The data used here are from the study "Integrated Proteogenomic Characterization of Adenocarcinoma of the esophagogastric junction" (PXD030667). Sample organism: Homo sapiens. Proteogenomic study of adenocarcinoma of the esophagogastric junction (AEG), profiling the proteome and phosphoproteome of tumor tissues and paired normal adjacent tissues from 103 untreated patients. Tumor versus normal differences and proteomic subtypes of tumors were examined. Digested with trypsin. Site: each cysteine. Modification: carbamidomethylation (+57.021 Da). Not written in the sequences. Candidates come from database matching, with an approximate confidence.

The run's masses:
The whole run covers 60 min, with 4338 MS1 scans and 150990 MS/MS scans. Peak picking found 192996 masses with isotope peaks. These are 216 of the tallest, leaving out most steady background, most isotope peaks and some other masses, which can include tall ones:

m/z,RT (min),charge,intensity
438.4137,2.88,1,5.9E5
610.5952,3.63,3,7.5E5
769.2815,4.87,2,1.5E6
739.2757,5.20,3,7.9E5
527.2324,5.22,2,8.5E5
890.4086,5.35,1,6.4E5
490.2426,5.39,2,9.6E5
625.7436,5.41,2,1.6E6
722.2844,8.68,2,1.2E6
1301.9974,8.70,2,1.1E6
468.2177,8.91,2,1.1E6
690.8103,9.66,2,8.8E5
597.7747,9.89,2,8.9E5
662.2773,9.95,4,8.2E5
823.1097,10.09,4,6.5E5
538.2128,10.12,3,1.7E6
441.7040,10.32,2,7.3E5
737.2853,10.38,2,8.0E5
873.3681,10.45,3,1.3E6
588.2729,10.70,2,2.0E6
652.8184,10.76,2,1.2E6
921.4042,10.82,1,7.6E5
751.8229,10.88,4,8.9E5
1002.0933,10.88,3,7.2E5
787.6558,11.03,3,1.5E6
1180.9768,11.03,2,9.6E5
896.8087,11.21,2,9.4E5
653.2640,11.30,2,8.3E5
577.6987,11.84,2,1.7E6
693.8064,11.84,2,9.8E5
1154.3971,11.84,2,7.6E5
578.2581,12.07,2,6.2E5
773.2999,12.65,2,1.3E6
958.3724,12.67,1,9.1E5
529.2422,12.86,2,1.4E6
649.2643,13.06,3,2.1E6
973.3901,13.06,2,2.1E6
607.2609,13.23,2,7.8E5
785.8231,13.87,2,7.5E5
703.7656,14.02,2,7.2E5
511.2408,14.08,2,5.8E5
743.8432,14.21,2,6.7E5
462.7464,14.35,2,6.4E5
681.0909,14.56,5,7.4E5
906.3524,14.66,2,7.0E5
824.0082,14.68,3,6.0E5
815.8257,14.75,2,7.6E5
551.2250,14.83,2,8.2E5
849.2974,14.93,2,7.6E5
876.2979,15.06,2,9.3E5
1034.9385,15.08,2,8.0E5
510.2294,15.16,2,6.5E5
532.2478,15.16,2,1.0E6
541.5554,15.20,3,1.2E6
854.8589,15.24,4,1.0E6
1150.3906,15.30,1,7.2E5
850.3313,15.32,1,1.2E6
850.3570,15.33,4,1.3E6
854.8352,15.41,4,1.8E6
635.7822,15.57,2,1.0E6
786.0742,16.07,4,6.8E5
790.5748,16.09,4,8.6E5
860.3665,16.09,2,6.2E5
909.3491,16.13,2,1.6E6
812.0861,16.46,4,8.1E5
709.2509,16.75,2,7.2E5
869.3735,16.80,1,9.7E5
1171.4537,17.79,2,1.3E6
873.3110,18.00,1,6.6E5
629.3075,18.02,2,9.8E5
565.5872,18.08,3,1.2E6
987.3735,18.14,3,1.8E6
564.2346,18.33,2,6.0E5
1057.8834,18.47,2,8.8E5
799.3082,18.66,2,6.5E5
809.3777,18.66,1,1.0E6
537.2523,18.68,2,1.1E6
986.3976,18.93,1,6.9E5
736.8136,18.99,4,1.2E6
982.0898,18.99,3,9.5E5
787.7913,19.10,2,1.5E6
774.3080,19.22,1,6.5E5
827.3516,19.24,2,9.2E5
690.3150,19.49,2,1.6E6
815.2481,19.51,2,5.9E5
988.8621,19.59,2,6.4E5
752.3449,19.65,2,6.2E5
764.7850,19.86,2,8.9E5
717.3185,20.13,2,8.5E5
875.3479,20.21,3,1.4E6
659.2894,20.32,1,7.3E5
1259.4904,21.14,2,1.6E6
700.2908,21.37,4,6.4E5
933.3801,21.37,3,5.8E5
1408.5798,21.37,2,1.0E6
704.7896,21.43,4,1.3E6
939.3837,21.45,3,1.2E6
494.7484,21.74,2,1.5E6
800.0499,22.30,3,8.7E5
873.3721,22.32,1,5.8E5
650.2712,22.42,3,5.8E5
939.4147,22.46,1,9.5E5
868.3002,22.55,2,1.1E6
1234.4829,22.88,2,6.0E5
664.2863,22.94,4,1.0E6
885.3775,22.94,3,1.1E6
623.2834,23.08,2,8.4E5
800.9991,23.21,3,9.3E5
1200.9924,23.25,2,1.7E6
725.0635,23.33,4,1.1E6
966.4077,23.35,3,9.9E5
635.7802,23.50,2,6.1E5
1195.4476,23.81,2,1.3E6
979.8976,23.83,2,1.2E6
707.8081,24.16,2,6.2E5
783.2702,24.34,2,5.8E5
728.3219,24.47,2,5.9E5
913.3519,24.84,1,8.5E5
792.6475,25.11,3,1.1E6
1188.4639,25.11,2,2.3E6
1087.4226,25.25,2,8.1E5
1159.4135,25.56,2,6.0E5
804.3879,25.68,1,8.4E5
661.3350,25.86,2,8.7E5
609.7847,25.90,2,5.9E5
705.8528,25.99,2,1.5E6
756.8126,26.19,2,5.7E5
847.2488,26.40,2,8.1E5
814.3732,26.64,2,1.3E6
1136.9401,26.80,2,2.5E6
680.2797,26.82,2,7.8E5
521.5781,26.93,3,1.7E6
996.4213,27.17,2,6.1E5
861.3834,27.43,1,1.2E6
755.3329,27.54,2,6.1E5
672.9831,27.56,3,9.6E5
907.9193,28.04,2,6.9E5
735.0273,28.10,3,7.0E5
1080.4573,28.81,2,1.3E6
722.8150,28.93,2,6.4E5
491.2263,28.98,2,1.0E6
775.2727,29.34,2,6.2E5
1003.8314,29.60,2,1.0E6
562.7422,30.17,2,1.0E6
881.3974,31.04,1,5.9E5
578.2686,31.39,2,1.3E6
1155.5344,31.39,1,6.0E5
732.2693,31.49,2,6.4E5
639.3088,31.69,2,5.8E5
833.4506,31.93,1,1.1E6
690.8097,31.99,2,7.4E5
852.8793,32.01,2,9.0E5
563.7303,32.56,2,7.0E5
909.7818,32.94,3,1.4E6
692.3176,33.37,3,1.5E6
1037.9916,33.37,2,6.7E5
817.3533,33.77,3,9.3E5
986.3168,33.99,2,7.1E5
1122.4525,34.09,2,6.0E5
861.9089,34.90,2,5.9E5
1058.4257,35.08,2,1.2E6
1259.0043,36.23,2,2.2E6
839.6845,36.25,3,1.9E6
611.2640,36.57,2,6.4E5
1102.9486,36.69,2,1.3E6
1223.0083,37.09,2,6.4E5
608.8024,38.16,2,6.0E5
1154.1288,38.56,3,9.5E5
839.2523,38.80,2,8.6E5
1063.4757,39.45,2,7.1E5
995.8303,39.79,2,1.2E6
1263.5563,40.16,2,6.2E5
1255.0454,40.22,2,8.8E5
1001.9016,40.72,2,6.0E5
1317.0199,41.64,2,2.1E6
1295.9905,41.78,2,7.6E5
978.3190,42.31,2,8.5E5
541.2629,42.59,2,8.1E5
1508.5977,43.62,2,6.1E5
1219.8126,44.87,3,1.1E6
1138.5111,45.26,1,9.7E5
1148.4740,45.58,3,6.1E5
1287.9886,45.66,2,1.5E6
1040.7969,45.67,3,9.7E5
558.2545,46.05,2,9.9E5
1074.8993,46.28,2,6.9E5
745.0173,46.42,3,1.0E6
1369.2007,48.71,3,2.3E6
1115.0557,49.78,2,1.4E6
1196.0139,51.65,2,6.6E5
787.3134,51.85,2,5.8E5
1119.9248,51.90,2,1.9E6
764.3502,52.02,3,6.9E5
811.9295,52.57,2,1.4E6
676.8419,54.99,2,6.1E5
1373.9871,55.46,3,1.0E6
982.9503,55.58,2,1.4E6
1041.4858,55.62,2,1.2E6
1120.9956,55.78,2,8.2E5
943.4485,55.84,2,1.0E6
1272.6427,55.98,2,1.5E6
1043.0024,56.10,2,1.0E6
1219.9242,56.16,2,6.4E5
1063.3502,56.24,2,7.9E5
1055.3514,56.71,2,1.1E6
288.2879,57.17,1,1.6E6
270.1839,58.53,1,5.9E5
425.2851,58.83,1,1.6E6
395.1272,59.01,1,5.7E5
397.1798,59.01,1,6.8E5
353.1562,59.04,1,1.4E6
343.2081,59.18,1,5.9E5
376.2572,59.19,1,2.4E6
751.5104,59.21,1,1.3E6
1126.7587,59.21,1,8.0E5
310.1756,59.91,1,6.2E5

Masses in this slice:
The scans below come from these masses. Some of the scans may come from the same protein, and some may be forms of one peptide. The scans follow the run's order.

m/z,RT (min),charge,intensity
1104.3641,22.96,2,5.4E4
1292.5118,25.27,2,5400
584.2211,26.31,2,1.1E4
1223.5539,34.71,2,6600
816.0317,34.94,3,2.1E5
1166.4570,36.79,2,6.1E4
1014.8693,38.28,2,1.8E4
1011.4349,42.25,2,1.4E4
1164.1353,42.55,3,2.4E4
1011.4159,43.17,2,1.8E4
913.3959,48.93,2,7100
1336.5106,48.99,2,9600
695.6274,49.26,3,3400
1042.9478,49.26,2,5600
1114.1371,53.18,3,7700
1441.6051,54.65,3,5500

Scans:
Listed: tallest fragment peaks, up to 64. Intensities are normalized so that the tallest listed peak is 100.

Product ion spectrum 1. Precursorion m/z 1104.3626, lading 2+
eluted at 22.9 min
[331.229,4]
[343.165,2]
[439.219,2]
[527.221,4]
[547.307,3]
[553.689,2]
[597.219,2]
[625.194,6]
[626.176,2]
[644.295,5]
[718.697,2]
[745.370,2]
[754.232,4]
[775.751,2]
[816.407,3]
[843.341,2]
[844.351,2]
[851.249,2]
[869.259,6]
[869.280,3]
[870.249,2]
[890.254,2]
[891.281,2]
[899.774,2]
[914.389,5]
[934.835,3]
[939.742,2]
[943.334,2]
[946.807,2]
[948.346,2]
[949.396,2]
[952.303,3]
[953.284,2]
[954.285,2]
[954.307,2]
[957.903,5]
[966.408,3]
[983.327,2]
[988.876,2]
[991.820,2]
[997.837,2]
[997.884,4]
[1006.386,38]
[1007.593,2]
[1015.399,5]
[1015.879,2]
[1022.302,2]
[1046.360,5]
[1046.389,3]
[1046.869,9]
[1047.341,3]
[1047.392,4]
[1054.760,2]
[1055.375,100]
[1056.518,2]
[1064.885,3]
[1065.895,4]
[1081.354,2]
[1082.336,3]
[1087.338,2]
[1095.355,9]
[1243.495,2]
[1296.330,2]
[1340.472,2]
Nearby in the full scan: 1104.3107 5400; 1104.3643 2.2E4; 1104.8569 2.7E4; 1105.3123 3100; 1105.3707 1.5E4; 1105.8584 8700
Best candidate: unknown

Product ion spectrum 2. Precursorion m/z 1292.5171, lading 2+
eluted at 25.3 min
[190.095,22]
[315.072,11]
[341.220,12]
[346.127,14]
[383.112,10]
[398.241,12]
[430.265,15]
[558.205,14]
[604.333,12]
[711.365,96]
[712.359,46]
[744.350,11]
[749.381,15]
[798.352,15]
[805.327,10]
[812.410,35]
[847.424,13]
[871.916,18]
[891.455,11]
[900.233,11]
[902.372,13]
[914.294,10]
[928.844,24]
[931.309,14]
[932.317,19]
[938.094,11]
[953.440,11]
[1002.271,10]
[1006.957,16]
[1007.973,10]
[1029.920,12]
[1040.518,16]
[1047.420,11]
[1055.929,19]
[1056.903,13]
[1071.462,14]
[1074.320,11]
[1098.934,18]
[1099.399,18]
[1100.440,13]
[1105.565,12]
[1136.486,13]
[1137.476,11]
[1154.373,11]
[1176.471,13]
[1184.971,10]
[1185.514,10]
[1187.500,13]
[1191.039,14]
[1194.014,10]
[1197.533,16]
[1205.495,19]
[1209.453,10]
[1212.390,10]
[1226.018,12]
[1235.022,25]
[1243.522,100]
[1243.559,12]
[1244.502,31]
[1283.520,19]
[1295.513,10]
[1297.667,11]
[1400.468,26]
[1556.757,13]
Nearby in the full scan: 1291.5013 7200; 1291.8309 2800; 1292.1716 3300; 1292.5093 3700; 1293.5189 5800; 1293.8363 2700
Best candidate: SEEET[Phospho]EDEEEEKEVTPESGPPK, about even; or S[Phospho]EEETEDEEEEKEVTPESGPPK, about even
From: 28S rRNA (cytosine(4447)-C(5))-methyltransferase (NOP2, P46087)
Ions assigned under the best match:
1243.522 → parent-98^2
711.365 → y7
812.410 → y8
928.844 → b15-17^2
1283.520 → parent-18^2
1040.518 → y10
558.205 → b5-98
931.309 → b8-98
346.127 → b3
398.241 → y4
341.220 → y3
900.233 → b7
1297.667 → y12

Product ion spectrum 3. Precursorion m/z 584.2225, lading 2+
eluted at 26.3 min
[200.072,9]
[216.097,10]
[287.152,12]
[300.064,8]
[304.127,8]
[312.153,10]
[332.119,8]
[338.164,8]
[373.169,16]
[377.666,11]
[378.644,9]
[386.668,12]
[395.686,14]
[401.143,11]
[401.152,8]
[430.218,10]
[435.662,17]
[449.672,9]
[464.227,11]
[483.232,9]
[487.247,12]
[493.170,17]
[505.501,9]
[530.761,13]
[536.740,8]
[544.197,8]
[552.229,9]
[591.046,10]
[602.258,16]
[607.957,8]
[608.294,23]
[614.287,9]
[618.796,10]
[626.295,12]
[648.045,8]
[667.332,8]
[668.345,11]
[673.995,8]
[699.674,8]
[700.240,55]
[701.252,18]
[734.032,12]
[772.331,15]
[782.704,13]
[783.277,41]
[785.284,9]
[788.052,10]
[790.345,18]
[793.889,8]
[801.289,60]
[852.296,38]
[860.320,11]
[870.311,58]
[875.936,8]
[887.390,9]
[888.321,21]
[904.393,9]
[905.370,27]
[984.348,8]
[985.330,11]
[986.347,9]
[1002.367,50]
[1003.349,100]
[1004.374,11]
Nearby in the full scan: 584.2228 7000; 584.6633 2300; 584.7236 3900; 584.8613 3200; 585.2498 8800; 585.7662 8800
Best candidate: FRGS[Phospho]GDTSNF, almost certain
From: cAMP-dependent protein kinase catalytic subunit beta (PRKACB, P22694)
Ions assigned:
1003.349 → y9-17
801.289 → b7
870.311 → b8-18
700.240 → b6
1002.367 → b9
783.277 → b7-18
888.321 → b8
790.345 → b8-98
435.662 → b8-18^2
493.170 → b9-17^2
602.258 → b6-98
287.152 → b2-17
487.247 → b5-98
860.320 → a8
985.330 → b9-17
430.218 → b4-98
904.393 → b9-98
984.348 → b9-18
401.152 → b7^2

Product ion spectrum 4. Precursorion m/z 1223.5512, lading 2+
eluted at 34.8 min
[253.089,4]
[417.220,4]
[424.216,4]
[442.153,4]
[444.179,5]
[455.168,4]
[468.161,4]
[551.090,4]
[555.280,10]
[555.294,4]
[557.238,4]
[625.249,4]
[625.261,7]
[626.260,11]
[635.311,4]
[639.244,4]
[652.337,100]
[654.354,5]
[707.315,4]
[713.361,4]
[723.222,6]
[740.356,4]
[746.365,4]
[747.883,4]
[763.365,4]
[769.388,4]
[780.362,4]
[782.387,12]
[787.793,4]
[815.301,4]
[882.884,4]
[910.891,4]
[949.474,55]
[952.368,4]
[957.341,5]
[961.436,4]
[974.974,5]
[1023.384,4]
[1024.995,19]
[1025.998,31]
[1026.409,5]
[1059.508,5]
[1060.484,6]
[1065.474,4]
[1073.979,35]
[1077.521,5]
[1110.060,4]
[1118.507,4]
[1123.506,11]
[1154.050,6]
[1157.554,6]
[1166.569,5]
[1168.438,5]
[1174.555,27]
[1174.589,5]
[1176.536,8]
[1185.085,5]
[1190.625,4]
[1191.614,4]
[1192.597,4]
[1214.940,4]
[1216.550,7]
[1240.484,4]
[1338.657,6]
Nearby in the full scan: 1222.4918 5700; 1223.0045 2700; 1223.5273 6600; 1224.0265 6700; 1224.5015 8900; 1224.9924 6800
Best candidate: AEVPGATGGDS[Phospho]PHLQPAEPPGEPR, highly likely
From: Myelin expression factor 2 (MYEF2, Q9P2K5)
Ions assigned:
652.337 → y6
949.474 → y9
1073.979 → y21^2
1174.555 → parent-98^2
1024.995 → y21-98^2
1123.506 → y22^2
1059.508 → y10-18
1077.521 → y10
740.356 → b9
763.365 → y7-18
1190.625 → y11
1065.474 → y21-17^2
910.891 → y17^2
961.436 → y18^2
555.294 → y5
635.311 → y6-17

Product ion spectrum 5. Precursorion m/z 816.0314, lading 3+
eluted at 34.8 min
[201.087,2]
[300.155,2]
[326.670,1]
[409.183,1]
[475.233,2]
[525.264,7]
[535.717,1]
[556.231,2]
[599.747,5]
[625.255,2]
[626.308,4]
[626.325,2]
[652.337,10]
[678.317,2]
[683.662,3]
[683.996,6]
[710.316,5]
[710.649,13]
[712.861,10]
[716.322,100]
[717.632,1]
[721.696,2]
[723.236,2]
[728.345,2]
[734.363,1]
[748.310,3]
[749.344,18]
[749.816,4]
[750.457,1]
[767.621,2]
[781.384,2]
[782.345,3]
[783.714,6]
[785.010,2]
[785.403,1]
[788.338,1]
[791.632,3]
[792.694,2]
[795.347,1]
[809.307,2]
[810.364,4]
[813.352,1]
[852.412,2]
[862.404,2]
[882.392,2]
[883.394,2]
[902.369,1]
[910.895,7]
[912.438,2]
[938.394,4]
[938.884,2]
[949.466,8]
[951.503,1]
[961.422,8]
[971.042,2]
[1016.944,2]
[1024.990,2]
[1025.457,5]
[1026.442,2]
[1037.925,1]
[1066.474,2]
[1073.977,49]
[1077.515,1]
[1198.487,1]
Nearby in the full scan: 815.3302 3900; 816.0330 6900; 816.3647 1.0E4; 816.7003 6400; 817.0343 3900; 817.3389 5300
The same neutral mass as scan 4, at another charge and at about the same time. Shared peaks include scan 4's y6, y9, y10, y17^2, y18^2 and y21^2.
Best candidate: AEVPGATGGDS[Phospho]PHLQPAEPPGEPR, almost certain
From: Myelin expression factor 2 (MYEF2, Q9P2K5)
Ions assigned:
716.322 → y21^3
1073.977 → y21^2
749.344 → y22^3
712.861 → y13^2
652.337 → y6
949.466 → y9
961.422 → y18^2
910.895 → y17^2
525.264 → b6
1025.457 → y20^2
810.364 → parent-17^3
626.308 → b7
912.438 → y18-98^2
1024.990 → y21-98^2
852.412 → y8
781.384 → y7
1016.944 → y20-17^2
882.392 → y16^2
201.087 → b2
300.155 → b3
475.233 → y9^2
326.670 → y6^2
1077.515 → y10
902.369 → y17-17^2

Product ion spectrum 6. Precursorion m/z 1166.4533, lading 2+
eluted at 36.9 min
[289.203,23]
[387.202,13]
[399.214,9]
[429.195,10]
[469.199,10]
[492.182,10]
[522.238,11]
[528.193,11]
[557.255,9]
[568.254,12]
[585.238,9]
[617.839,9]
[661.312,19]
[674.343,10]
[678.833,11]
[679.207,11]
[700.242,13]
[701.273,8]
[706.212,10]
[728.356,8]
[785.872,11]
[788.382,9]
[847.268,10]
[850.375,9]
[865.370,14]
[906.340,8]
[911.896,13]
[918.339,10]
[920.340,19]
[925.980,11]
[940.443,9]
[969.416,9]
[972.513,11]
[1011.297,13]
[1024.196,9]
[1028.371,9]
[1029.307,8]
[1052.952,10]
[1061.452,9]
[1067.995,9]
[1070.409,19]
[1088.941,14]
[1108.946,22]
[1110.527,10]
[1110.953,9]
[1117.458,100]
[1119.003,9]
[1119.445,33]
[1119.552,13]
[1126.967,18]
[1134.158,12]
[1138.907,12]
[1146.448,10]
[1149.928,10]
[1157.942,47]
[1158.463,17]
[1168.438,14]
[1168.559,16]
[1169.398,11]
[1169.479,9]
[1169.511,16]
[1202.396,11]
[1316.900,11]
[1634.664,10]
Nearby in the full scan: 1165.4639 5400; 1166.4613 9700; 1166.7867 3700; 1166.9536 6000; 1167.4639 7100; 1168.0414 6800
Best candidate: FRGS[Phospho]GDTSNFDDYEEEDIR, about even
From: cAMP-dependent protein kinase catalytic subunit beta (PRKACB, P22694), if the peptide is right
Ions assigned:
1117.458 → parent-98^2
1157.942 → parent-17^2
661.312 → y5
1070.409 → b18-18^2
700.242 → b6
528.193 → b4

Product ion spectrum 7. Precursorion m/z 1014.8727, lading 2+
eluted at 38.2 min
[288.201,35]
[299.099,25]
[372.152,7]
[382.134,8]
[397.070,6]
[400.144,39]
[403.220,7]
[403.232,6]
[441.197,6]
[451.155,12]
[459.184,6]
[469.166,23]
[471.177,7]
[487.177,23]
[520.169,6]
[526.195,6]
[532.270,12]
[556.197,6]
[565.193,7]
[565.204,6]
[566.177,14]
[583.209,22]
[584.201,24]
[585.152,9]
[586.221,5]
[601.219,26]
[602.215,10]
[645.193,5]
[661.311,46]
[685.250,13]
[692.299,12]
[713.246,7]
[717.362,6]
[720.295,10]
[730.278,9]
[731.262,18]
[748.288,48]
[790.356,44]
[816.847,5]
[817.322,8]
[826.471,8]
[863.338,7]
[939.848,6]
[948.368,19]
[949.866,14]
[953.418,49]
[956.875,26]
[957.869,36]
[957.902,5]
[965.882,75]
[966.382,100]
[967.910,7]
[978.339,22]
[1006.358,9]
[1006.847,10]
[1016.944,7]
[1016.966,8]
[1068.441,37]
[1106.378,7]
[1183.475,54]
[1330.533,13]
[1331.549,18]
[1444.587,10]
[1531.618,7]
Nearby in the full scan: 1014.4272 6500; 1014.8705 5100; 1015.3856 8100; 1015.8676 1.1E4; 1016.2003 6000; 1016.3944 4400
Best candidate: GS[Phospho]GDTSNFDDYEEEDIR, highly likely
From: cAMP-dependent protein kinase catalytic subunit beta (PRKACB, P22694)
Ions assigned:
966.382 → parent-98^2 13C
965.882 → parent-98^2
1183.475 → y9
953.418 → y7
748.288 → b8-98
661.311 → y5
790.356 → y6
400.144 → b5-98
1068.441 → y8
288.201 → y2
601.219 → b7-98
299.099 → b4-98
487.177 → b6-98
978.339 → b10-98
1330.533 → y10
532.270 → y4
1444.587 → y11
585.152 → b6
1006.358 → parent-17^2
1531.618 → y12
403.232 → y3
397.070 → b4
816.847 → y13^2

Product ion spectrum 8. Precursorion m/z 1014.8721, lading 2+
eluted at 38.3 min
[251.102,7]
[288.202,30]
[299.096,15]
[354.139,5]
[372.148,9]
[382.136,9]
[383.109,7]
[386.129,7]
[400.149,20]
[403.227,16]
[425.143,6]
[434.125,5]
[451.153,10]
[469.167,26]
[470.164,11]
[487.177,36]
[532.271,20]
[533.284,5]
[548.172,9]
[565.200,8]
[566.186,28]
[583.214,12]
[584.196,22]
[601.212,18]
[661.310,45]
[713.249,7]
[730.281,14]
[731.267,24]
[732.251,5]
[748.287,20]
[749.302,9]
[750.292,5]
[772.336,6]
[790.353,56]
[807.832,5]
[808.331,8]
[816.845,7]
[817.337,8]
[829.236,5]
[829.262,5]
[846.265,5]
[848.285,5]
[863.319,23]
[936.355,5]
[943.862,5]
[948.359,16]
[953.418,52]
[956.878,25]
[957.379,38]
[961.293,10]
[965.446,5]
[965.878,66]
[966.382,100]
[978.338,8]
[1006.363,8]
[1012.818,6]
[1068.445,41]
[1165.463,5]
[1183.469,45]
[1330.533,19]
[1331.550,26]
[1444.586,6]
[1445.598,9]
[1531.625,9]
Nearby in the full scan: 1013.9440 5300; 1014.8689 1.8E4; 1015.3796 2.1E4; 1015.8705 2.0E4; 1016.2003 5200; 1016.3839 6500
Same precursor as scan 7 and at about the same time. A modification may sit on another residue here, which would move the fragments between the two sites. The peaks in common include that scan's y5, y6, y7, y8, y9, y10, y11 and y12.
Best candidate: GSGDT[Phospho]SNFDDYEEEDIR, about even; or GS[Phospho]GDTSNFDDYEEEDIR, less likely; or GSGDTS[Phospho]NFDDYEEEDIR, less likely
From: cAMP-dependent protein kinase catalytic subunit beta (PRKACB, P22694)
Ions assigned under the best match:
966.382 → parent-98^2 13C
965.878 → parent-98^2
790.353 → y6
953.418 → y7
1183.469 → y9
661.310 → y5
1068.445 → y8
487.177 → b6-98
288.202 → y2
863.319 → b9-98
748.287 → b8-98
532.271 → y4
400.149 → b5-98
1330.533 → y10
601.212 → b7-98
403.227 → y3
299.096 → b4-18
961.293 → b9
1445.598 → y11 13C
1531.625 → y12
978.338 → b10-98
1006.363 → parent-17^2
808.331 → y13-98^2 13C
772.336 → y6-18
1444.586 → y11
846.265 → b8
1165.463 → y9-18
807.832 → y13-98^2
829.236 → b8-17

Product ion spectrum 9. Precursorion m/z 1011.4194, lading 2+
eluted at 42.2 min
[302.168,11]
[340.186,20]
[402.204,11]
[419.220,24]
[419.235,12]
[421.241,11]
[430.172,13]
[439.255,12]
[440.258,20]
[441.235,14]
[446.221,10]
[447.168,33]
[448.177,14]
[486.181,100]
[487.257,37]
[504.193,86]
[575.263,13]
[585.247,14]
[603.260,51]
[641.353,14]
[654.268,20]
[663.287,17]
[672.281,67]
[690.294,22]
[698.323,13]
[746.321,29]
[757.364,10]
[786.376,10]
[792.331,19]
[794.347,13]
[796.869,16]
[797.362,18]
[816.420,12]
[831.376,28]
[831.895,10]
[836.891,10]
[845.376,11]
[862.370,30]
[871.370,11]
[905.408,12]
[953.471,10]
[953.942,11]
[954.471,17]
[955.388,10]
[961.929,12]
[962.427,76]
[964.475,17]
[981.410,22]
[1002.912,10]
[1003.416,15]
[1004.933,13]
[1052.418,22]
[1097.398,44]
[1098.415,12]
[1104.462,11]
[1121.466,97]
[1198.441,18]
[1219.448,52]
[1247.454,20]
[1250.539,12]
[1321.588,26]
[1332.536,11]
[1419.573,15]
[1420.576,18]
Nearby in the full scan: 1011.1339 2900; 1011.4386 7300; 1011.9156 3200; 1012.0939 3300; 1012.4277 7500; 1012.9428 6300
Best candidate: [Acetyl]-STDTGVSLPS[Phospho]YEEDQGSK, almost certain
From: HIG1 domain family member 1A, mitochondrial (HIGD1A, Q9Y241)
Ions assigned:
486.181 → b5-18
1121.466 → y10-98
504.193 → b5
962.427 → parent-98^2
672.281 → b7-18
1219.448 → y10
603.260 → b6
447.168 → b4
1321.588 → y12-98
419.220 → y4
690.294 → b7
792.331 → y7
1420.576 → y12 13C
663.287 → y6
1419.573 → y12
1003.416 → parent-17^2 13C
585.247 → b6-18
575.263 → a6
402.204 → y4-17
1332.536 → y11
955.388 → y8
1002.912 → parent-17^2

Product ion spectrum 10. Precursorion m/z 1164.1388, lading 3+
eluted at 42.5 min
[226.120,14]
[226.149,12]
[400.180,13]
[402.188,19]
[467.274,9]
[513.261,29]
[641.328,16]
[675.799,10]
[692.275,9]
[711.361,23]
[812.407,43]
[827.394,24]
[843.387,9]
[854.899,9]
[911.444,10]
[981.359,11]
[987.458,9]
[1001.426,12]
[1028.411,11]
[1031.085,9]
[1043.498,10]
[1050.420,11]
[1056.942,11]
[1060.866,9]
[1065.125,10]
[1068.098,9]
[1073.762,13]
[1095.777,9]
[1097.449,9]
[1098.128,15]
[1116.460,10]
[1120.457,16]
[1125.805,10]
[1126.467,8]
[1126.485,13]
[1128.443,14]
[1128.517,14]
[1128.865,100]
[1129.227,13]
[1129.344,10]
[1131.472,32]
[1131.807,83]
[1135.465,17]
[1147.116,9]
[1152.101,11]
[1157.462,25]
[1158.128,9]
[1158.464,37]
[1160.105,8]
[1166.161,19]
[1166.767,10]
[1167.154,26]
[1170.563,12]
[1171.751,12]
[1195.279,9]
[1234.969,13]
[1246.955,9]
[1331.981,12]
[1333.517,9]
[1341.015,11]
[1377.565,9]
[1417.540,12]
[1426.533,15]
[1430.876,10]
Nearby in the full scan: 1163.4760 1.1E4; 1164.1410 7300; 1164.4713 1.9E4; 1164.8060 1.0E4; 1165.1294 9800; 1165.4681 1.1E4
Best candidate: EAAAGIQWS[Phospho]EEET[Phospho]EDEEEEKEVTPESGPPK, about even
From: 28S rRNA (cytosine(4447)-C(5))-methyltransferase (NOP2, P46087), if the peptide is right
Ions assigned:
1131.807 → parent-98^3 13C
812.407 → y8
1131.472 → parent-98^3
513.261 → b6
827.394 → b8
711.361 → y7
400.180 → b5
1073.762 → y27^3
1158.128 → parent-18^3

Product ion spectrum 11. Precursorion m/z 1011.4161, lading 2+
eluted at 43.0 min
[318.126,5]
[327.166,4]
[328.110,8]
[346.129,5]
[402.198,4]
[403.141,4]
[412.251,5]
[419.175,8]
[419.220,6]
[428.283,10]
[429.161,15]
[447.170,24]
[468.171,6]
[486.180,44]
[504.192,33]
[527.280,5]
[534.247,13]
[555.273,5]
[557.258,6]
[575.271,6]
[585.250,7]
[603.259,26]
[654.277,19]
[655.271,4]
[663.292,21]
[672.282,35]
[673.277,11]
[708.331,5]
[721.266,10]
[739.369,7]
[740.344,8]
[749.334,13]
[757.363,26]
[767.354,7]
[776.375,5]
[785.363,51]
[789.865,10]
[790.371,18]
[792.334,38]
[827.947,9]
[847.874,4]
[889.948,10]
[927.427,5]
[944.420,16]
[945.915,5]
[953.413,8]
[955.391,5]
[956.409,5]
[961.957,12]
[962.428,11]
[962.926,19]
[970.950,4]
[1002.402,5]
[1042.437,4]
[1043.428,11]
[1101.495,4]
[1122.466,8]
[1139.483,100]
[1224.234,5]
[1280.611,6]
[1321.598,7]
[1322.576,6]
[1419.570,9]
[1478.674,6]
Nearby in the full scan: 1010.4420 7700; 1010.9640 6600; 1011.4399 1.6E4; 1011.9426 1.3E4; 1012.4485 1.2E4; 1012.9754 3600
The same precursor as scan 9. A modification may sit on another residue here, which would move the fragments between the two sites. The peaks in common include scan 9's b4, b5, b6, y4, y6, y7, y8 and y12.
Best candidate: [Acetyl]-STDTGVS[Phospho]LPSYEEDQGSK, almost certain
From: HIG1 domain family member 1A, mitochondrial (HIGD1A, Q9Y241)
Ions assigned:
1139.483 → y10
785.363 → b8-98
486.180 → b5-18
792.334 → y7
672.282 → b7-98
504.192 → b5
603.259 → b6
447.170 → b4
663.292 → y6
962.926 → parent-98^2 13C
790.371 → y15-98^2 13C
429.161 → b4-18
534.247 → y5
962.428 → parent-98^2
721.266 → int PSYEED
789.865 → y15-98^2
1419.570 → y12
1122.466 → y10-17
328.110 → b3-18
419.175 → a4
585.250 → b6-18
1321.598 → y12-98
419.220 → y4
346.129 → b3
1002.402 → parent-18^2
318.126 → a3
955.391 → y8
402.198 → y4-17
1042.437 → y9

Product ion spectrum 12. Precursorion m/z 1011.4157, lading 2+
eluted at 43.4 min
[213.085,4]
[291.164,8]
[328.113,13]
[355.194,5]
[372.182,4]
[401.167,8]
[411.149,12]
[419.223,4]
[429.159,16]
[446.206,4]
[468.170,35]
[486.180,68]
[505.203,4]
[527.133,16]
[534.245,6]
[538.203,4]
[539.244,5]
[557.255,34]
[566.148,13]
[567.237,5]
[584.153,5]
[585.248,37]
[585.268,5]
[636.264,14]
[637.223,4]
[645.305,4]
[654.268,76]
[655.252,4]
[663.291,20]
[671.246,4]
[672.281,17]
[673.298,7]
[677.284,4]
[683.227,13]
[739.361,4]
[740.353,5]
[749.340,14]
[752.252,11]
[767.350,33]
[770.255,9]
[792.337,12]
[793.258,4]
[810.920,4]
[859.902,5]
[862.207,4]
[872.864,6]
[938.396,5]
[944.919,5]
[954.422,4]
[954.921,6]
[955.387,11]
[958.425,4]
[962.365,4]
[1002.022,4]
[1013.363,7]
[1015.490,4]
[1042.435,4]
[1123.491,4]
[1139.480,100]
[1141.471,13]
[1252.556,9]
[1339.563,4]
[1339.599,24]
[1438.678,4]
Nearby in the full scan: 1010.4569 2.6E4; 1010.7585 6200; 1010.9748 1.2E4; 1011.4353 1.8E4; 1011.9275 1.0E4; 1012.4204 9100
The same precursor as scan 11 and at about the same time. A modification may sit on another residue here, which would move the fragments between the two sites. The peaks in common include that scan's y4, y5, y6, y7, y8, y9 and y10.
Best candidate: [Acetyl]-S[Phospho]TDTGVSLPSYEEDQGSK, more likely than not; or [Acetyl]-ST[Phospho]DTGVSLPSYEEDQGSK, less likely
From: HIG1 domain family member 1A, mitochondrial (HIGD1A, Q9Y241)
Ions assigned under the best match:
1139.480 → y10
486.180 → b5-98
585.248 → b6-98
1339.599 → y12
663.291 → y6
672.281 → b7-98
527.133 → b4
429.159 → b4-98
683.227 → b6
328.113 → b3-98
566.148 → b5-18
792.337 → y7
955.387 → y8
752.252 → b7-18
1252.556 → y11
770.255 → b7
291.164 → y3
534.245 → y5
584.153 → b5
1438.678 → y13
213.085 → b2-98
1042.435 → y9
962.365 → b9-18
419.223 → y4

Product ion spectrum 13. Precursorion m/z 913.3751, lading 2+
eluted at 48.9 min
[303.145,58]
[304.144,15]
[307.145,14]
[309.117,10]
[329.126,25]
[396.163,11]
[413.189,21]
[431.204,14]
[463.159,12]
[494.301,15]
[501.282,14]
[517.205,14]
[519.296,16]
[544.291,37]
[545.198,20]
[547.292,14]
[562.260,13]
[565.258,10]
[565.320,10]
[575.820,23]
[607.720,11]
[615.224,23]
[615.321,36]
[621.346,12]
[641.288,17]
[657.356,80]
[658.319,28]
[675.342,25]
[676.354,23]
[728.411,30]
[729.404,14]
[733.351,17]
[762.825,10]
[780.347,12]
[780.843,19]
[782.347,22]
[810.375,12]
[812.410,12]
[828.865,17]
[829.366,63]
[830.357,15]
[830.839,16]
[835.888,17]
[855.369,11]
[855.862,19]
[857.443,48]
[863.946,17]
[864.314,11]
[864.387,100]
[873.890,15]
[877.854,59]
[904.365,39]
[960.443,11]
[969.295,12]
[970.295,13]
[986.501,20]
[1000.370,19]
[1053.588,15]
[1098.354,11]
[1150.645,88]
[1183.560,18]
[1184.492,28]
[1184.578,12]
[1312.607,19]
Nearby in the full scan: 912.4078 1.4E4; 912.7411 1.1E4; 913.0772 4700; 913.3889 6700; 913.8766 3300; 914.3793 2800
Best candidate: APCSES[Phospho]QEELALQHF, almost certain
From: TNF receptor-associated factor 1 (TRAF1, Q13077)
Ions assigned:
864.387 → parent-98^2
877.854 → y14^2
303.145 → y2
857.443 → y7
904.365 → parent-18^2
544.291 → y4
615.321 → y5
728.411 → y6
1184.492 → b11-98
329.126 → b3
986.501 → y8
545.198 → b5
1312.607 → y11-98
1000.370 → b9-98
780.843 → y13-98^2 13C
1183.560 → y10-98
828.865 → y14-98^2
641.288 → y10^2
830.839 → b14^2
431.204 → y3
517.205 → a5
970.295 → b8 13C
780.347 → y13-98^2
969.295 → b8
1098.354 → b9

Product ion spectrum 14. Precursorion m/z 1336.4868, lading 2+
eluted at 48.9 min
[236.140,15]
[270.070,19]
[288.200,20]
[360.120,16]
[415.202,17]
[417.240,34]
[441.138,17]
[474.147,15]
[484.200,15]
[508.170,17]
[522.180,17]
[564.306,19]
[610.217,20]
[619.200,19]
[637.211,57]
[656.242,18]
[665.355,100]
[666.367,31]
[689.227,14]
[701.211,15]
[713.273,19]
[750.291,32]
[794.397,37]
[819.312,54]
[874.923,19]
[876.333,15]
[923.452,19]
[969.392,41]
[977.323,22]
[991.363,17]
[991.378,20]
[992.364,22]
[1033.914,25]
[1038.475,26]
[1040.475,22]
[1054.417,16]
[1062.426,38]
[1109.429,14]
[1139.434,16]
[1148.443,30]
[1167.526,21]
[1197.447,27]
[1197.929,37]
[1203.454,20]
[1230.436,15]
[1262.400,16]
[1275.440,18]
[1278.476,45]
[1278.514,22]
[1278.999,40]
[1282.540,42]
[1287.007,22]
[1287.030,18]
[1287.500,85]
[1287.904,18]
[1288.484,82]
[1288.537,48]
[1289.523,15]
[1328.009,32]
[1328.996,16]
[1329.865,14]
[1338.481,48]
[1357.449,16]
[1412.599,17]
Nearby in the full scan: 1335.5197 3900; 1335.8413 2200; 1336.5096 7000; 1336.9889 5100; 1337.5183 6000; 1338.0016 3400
Best candidate: DYGDGELS[Phospho]GDGDEDEDEETFELR, almost certain
From: Pleckstrin homology domain-containing family H member 3 (PLEKHH3, Q7Z736)
Ions assigned:
665.355 → y5
1287.500 → parent-98^2
637.211 → b6
819.312 → b8-98
1282.540 → y10
969.392 → y17-98^2
1278.999 → y22^2
1062.426 → y19-98^2
794.397 → y6
417.240 → y3
750.291 → b7
1148.443 → y21-98^2
1197.447 → y21^2
1038.475 → y8
1033.914 → y18-98^2
1167.526 → y9
288.200 → y2
619.200 → b6-18
564.306 → y4
923.452 → y7
508.170 → b5
991.363 → b10-98
876.333 → b9-98

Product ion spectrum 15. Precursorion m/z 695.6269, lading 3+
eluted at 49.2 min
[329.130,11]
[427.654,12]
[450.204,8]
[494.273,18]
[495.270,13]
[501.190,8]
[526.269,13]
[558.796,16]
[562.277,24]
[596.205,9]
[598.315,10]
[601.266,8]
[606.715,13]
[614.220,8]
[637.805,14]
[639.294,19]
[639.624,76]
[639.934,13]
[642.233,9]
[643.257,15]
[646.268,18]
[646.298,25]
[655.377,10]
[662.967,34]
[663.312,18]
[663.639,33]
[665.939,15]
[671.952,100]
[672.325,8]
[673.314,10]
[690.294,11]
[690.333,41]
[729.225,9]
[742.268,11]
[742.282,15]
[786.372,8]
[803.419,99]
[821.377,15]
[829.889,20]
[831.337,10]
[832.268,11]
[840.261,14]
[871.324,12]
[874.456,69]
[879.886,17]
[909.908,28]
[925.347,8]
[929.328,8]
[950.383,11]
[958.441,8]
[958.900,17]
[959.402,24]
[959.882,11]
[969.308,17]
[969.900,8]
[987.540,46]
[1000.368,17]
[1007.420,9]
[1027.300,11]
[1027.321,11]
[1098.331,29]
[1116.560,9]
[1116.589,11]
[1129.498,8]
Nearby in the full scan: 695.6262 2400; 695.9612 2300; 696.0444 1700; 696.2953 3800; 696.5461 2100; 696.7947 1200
Relative to scan 13, the neutral mass is about 259.12 Da heavier. Recurring here: scan 13's b3, b8 and b9. Shifted by that mass: that scan's y2 to 562.277 (y4 here), y3 to 690.333 (y5 here), y4 to 803.419 (y6 here), y5 to 874.456 (y7 here), y6 to 987.540 (y8 here).
Best candidate: APCSES[Phospho]QEELALQHFMK, highly likely; or APCS[Phospho]ESQEELALQHFMK, less likely
From: TNF receptor-associated factor 1 (TRAF1, Q13077)
Ions assigned under the best match:
671.952 → y16^3
803.419 → y6
874.456 → y7
987.540 → y8
690.333 → y5
662.967 → parent-98^3
1098.331 → b9
909.908 → y15-98^2
562.277 → y4
959.402 → y15^2 13C
829.889 → y14-98^2
494.273 → y8^2
958.900 → y15^2
969.308 → b8
1000.368 → b9-98
558.796 → y9^2
742.282 → b7-98
840.261 → b7
871.324 → b8-98
950.383 → y15-17^2
1116.589 → y9
329.130 → b3
673.314 → y5-17
1007.420 → y16^2
958.441 → y16-98^2
786.372 → y13-98^2
614.220 → b6-98
969.900 → b16^2

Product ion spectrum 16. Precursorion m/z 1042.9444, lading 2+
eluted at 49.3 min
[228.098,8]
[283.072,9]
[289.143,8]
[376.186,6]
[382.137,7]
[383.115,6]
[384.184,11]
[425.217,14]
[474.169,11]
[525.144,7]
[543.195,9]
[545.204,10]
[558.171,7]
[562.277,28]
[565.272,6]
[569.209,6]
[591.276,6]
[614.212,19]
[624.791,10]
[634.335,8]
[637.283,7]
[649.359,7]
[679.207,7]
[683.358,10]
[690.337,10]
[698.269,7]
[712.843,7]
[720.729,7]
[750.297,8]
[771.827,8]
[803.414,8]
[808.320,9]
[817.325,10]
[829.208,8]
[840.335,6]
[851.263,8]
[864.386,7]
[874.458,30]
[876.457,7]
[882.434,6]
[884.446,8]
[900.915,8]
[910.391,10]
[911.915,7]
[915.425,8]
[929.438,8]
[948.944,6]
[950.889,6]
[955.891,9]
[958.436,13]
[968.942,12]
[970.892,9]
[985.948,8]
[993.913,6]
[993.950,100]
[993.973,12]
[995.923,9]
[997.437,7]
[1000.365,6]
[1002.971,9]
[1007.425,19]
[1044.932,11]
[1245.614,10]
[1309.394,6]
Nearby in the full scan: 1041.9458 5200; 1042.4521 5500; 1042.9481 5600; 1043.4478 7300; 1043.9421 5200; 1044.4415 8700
The same neutral mass as scan 15, at another charge and at about the same time. Recurring here: that scan's y4, y5, y6, y7 and y16^2.
Best candidate: APCSES[Phospho]QEELALQHFMK, highly likely; or APCS[Phospho]ESQEELALQHFMK, less likely
From: TNF receptor-associated factor 1 (TRAF1, Q13077)
Ions assigned under the best match:
993.950 → parent-98^2
874.458 → y7
562.277 → y4
614.212 → b6-98
1007.425 → y16^2
425.217 → y3
958.436 → y16-98^2
545.204 → b5
690.337 → y5
1245.614 → y10
803.414 → y6
1000.365 → b9-98

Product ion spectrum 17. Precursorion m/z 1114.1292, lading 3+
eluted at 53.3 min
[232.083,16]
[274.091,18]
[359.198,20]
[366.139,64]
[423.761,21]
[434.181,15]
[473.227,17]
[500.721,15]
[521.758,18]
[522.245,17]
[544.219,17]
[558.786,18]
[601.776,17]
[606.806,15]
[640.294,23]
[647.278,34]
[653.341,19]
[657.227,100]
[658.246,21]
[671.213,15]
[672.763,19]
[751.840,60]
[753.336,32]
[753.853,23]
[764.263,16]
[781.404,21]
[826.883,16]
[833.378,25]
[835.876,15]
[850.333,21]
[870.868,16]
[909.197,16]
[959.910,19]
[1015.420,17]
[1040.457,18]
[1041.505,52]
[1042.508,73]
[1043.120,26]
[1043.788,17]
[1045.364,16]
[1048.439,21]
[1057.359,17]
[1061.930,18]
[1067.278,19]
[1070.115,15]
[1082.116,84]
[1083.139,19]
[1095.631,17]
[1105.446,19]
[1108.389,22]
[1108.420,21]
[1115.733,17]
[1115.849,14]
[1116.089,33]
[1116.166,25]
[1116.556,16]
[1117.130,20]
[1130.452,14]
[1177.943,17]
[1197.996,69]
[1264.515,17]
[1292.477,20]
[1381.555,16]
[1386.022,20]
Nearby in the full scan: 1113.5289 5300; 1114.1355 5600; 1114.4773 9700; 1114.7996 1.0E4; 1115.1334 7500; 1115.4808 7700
Best candidate: [Acetyl]-ASSSGSS[Phospho]PRPAPDENEFPFGCPPTVCQDPK, less likely; or [Acetyl]-ASSS[Phospho]GSSPRPAPDENEFPFGCPPTVCQDPK, less likely; or [Acetyl]-ASSSGS[Phospho]SPRPAPDENEFPFGCPPTVCQDPK, less likely; or [Acetyl]-ASS[Phospho]SGSSPRPAPDENEFPFGCPPTVCQDPK, less likely
From: TNF receptor-associated factor 1 (TRAF1, Q13077), if the peptide is right
Ions assigned under the best match:
751.840 → y13^2
1041.505 → y9
647.278 → y5
359.198 → y3
1061.930 → b20-17^2
870.868 → b17-98^2

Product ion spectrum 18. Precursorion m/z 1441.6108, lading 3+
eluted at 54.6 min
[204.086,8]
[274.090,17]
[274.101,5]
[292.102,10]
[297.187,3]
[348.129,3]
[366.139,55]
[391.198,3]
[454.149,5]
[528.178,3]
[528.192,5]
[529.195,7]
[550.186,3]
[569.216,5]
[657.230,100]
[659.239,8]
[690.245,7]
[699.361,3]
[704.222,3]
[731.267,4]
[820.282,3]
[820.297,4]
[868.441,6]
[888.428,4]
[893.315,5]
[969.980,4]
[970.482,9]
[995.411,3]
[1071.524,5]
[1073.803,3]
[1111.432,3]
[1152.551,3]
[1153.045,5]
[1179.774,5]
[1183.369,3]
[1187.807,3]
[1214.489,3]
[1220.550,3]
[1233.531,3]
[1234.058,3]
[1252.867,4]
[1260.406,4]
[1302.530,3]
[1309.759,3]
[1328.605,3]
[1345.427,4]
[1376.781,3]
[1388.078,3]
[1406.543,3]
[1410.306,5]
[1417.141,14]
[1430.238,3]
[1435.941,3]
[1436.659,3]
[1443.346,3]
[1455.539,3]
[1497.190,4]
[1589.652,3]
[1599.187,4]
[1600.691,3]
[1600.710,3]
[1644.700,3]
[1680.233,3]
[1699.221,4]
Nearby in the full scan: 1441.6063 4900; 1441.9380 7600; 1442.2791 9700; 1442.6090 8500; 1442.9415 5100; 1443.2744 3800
Best candidate: AKPCSDPNRVREPGEVEFDIEEDYTT[Phospho]DEDMVEGVEGK isolated at M+1, less likely; or AKPCSDPNRVREPGEVEFDIEEDYT[Phospho]TDEDMVEGVEGK isolated at M+1, less likely
From: Histone lysine demethylase PHF8 (PHF8, Q9UPP1), if the peptide is right
Ions assigned under the best match:
1417.141 → b24^2
888.428 → b16-17^2
1599.187 → y27^2
699.361 → y7-18
1680.233 → b28^2
297.187 → b3

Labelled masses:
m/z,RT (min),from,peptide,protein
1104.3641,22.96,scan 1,no label,-
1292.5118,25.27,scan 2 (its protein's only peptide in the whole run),SEEET[Phospho]EDEEEEKEVTPESGPPK (site uncertain),NOP2 (rests on one peptide)
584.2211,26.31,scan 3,FRGS[Phospho]GDTSNF,PRKACB
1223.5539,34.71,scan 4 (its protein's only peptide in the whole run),AEVPGATGGDS[Phospho]PHLQPAEPPGEPR,MYEF2 (rests on one peptide)
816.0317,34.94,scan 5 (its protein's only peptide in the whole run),AEVPGATGGDS[Phospho]PHLQPAEPPGEPR,MYEF2 (rests on one peptide)
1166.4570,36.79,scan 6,FRGS[Phospho]GDTSNFDDYEEEDIR (uncertain),"PRKACB, if the peptide is right"
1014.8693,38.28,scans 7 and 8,GS[Phospho]GDTSNFDDYEEEDIR,PRKACB
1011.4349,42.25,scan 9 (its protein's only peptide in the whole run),[Acetyl]-STDTGVSLPS[Phospho]YEEDQGSK,HIGD1A (rests on one peptide)
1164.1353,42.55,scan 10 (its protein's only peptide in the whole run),EAAAGIQWS[Phospho]EEET[Phospho]EDEEEEKEVTPESGPPK (uncertain),"NOP2, if the peptide is right (rests on one peptide)"
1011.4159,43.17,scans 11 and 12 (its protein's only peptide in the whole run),[Acetyl]-STDTGVS[Phospho]LPSYEEDQGSK,HIGD1A (rests on one peptide)
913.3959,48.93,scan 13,APCSES[Phospho]QEELALQHF,TRAF1
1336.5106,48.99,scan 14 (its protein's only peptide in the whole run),DYGDGELS[Phospho]GDGDEDEDEETFELR,PLEKHH3 (rests on one peptide)
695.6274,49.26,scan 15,APCSES[Phospho]QEELALQHFMK (site uncertain),TRAF1
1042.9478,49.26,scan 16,APCSES[Phospho]QEELALQHFMK (site uncertain),TRAF1
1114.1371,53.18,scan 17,[Acetyl]-ASSSGSS[Phospho]PRPAPDENEFPFGCPPTVCQDPK (only a guess),"TRAF1, if the peptide is right"
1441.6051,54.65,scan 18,AKPCSDPNRVREPGEVEFDIEEDYTT[Phospho]DEDMVEGVEGK isolated at M+1 (only a guess),"PHF8, if the peptide is right"

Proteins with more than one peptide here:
- Scans 3, 7 and 8: 2 peptides of cAMP-dependent protein kinase catalytic subunit beta (PRKACB, P22694). These scans cover residues 319-337 of its 351 residues. Scan 6 may belong here too.
- Scans 13, 15 and 16: 2 peptides of TNF receptor-associated factor 1 (TRAF1, Q13077). These scans cover residues 167-183 of its 416 residues. Scan 17 may belong here too.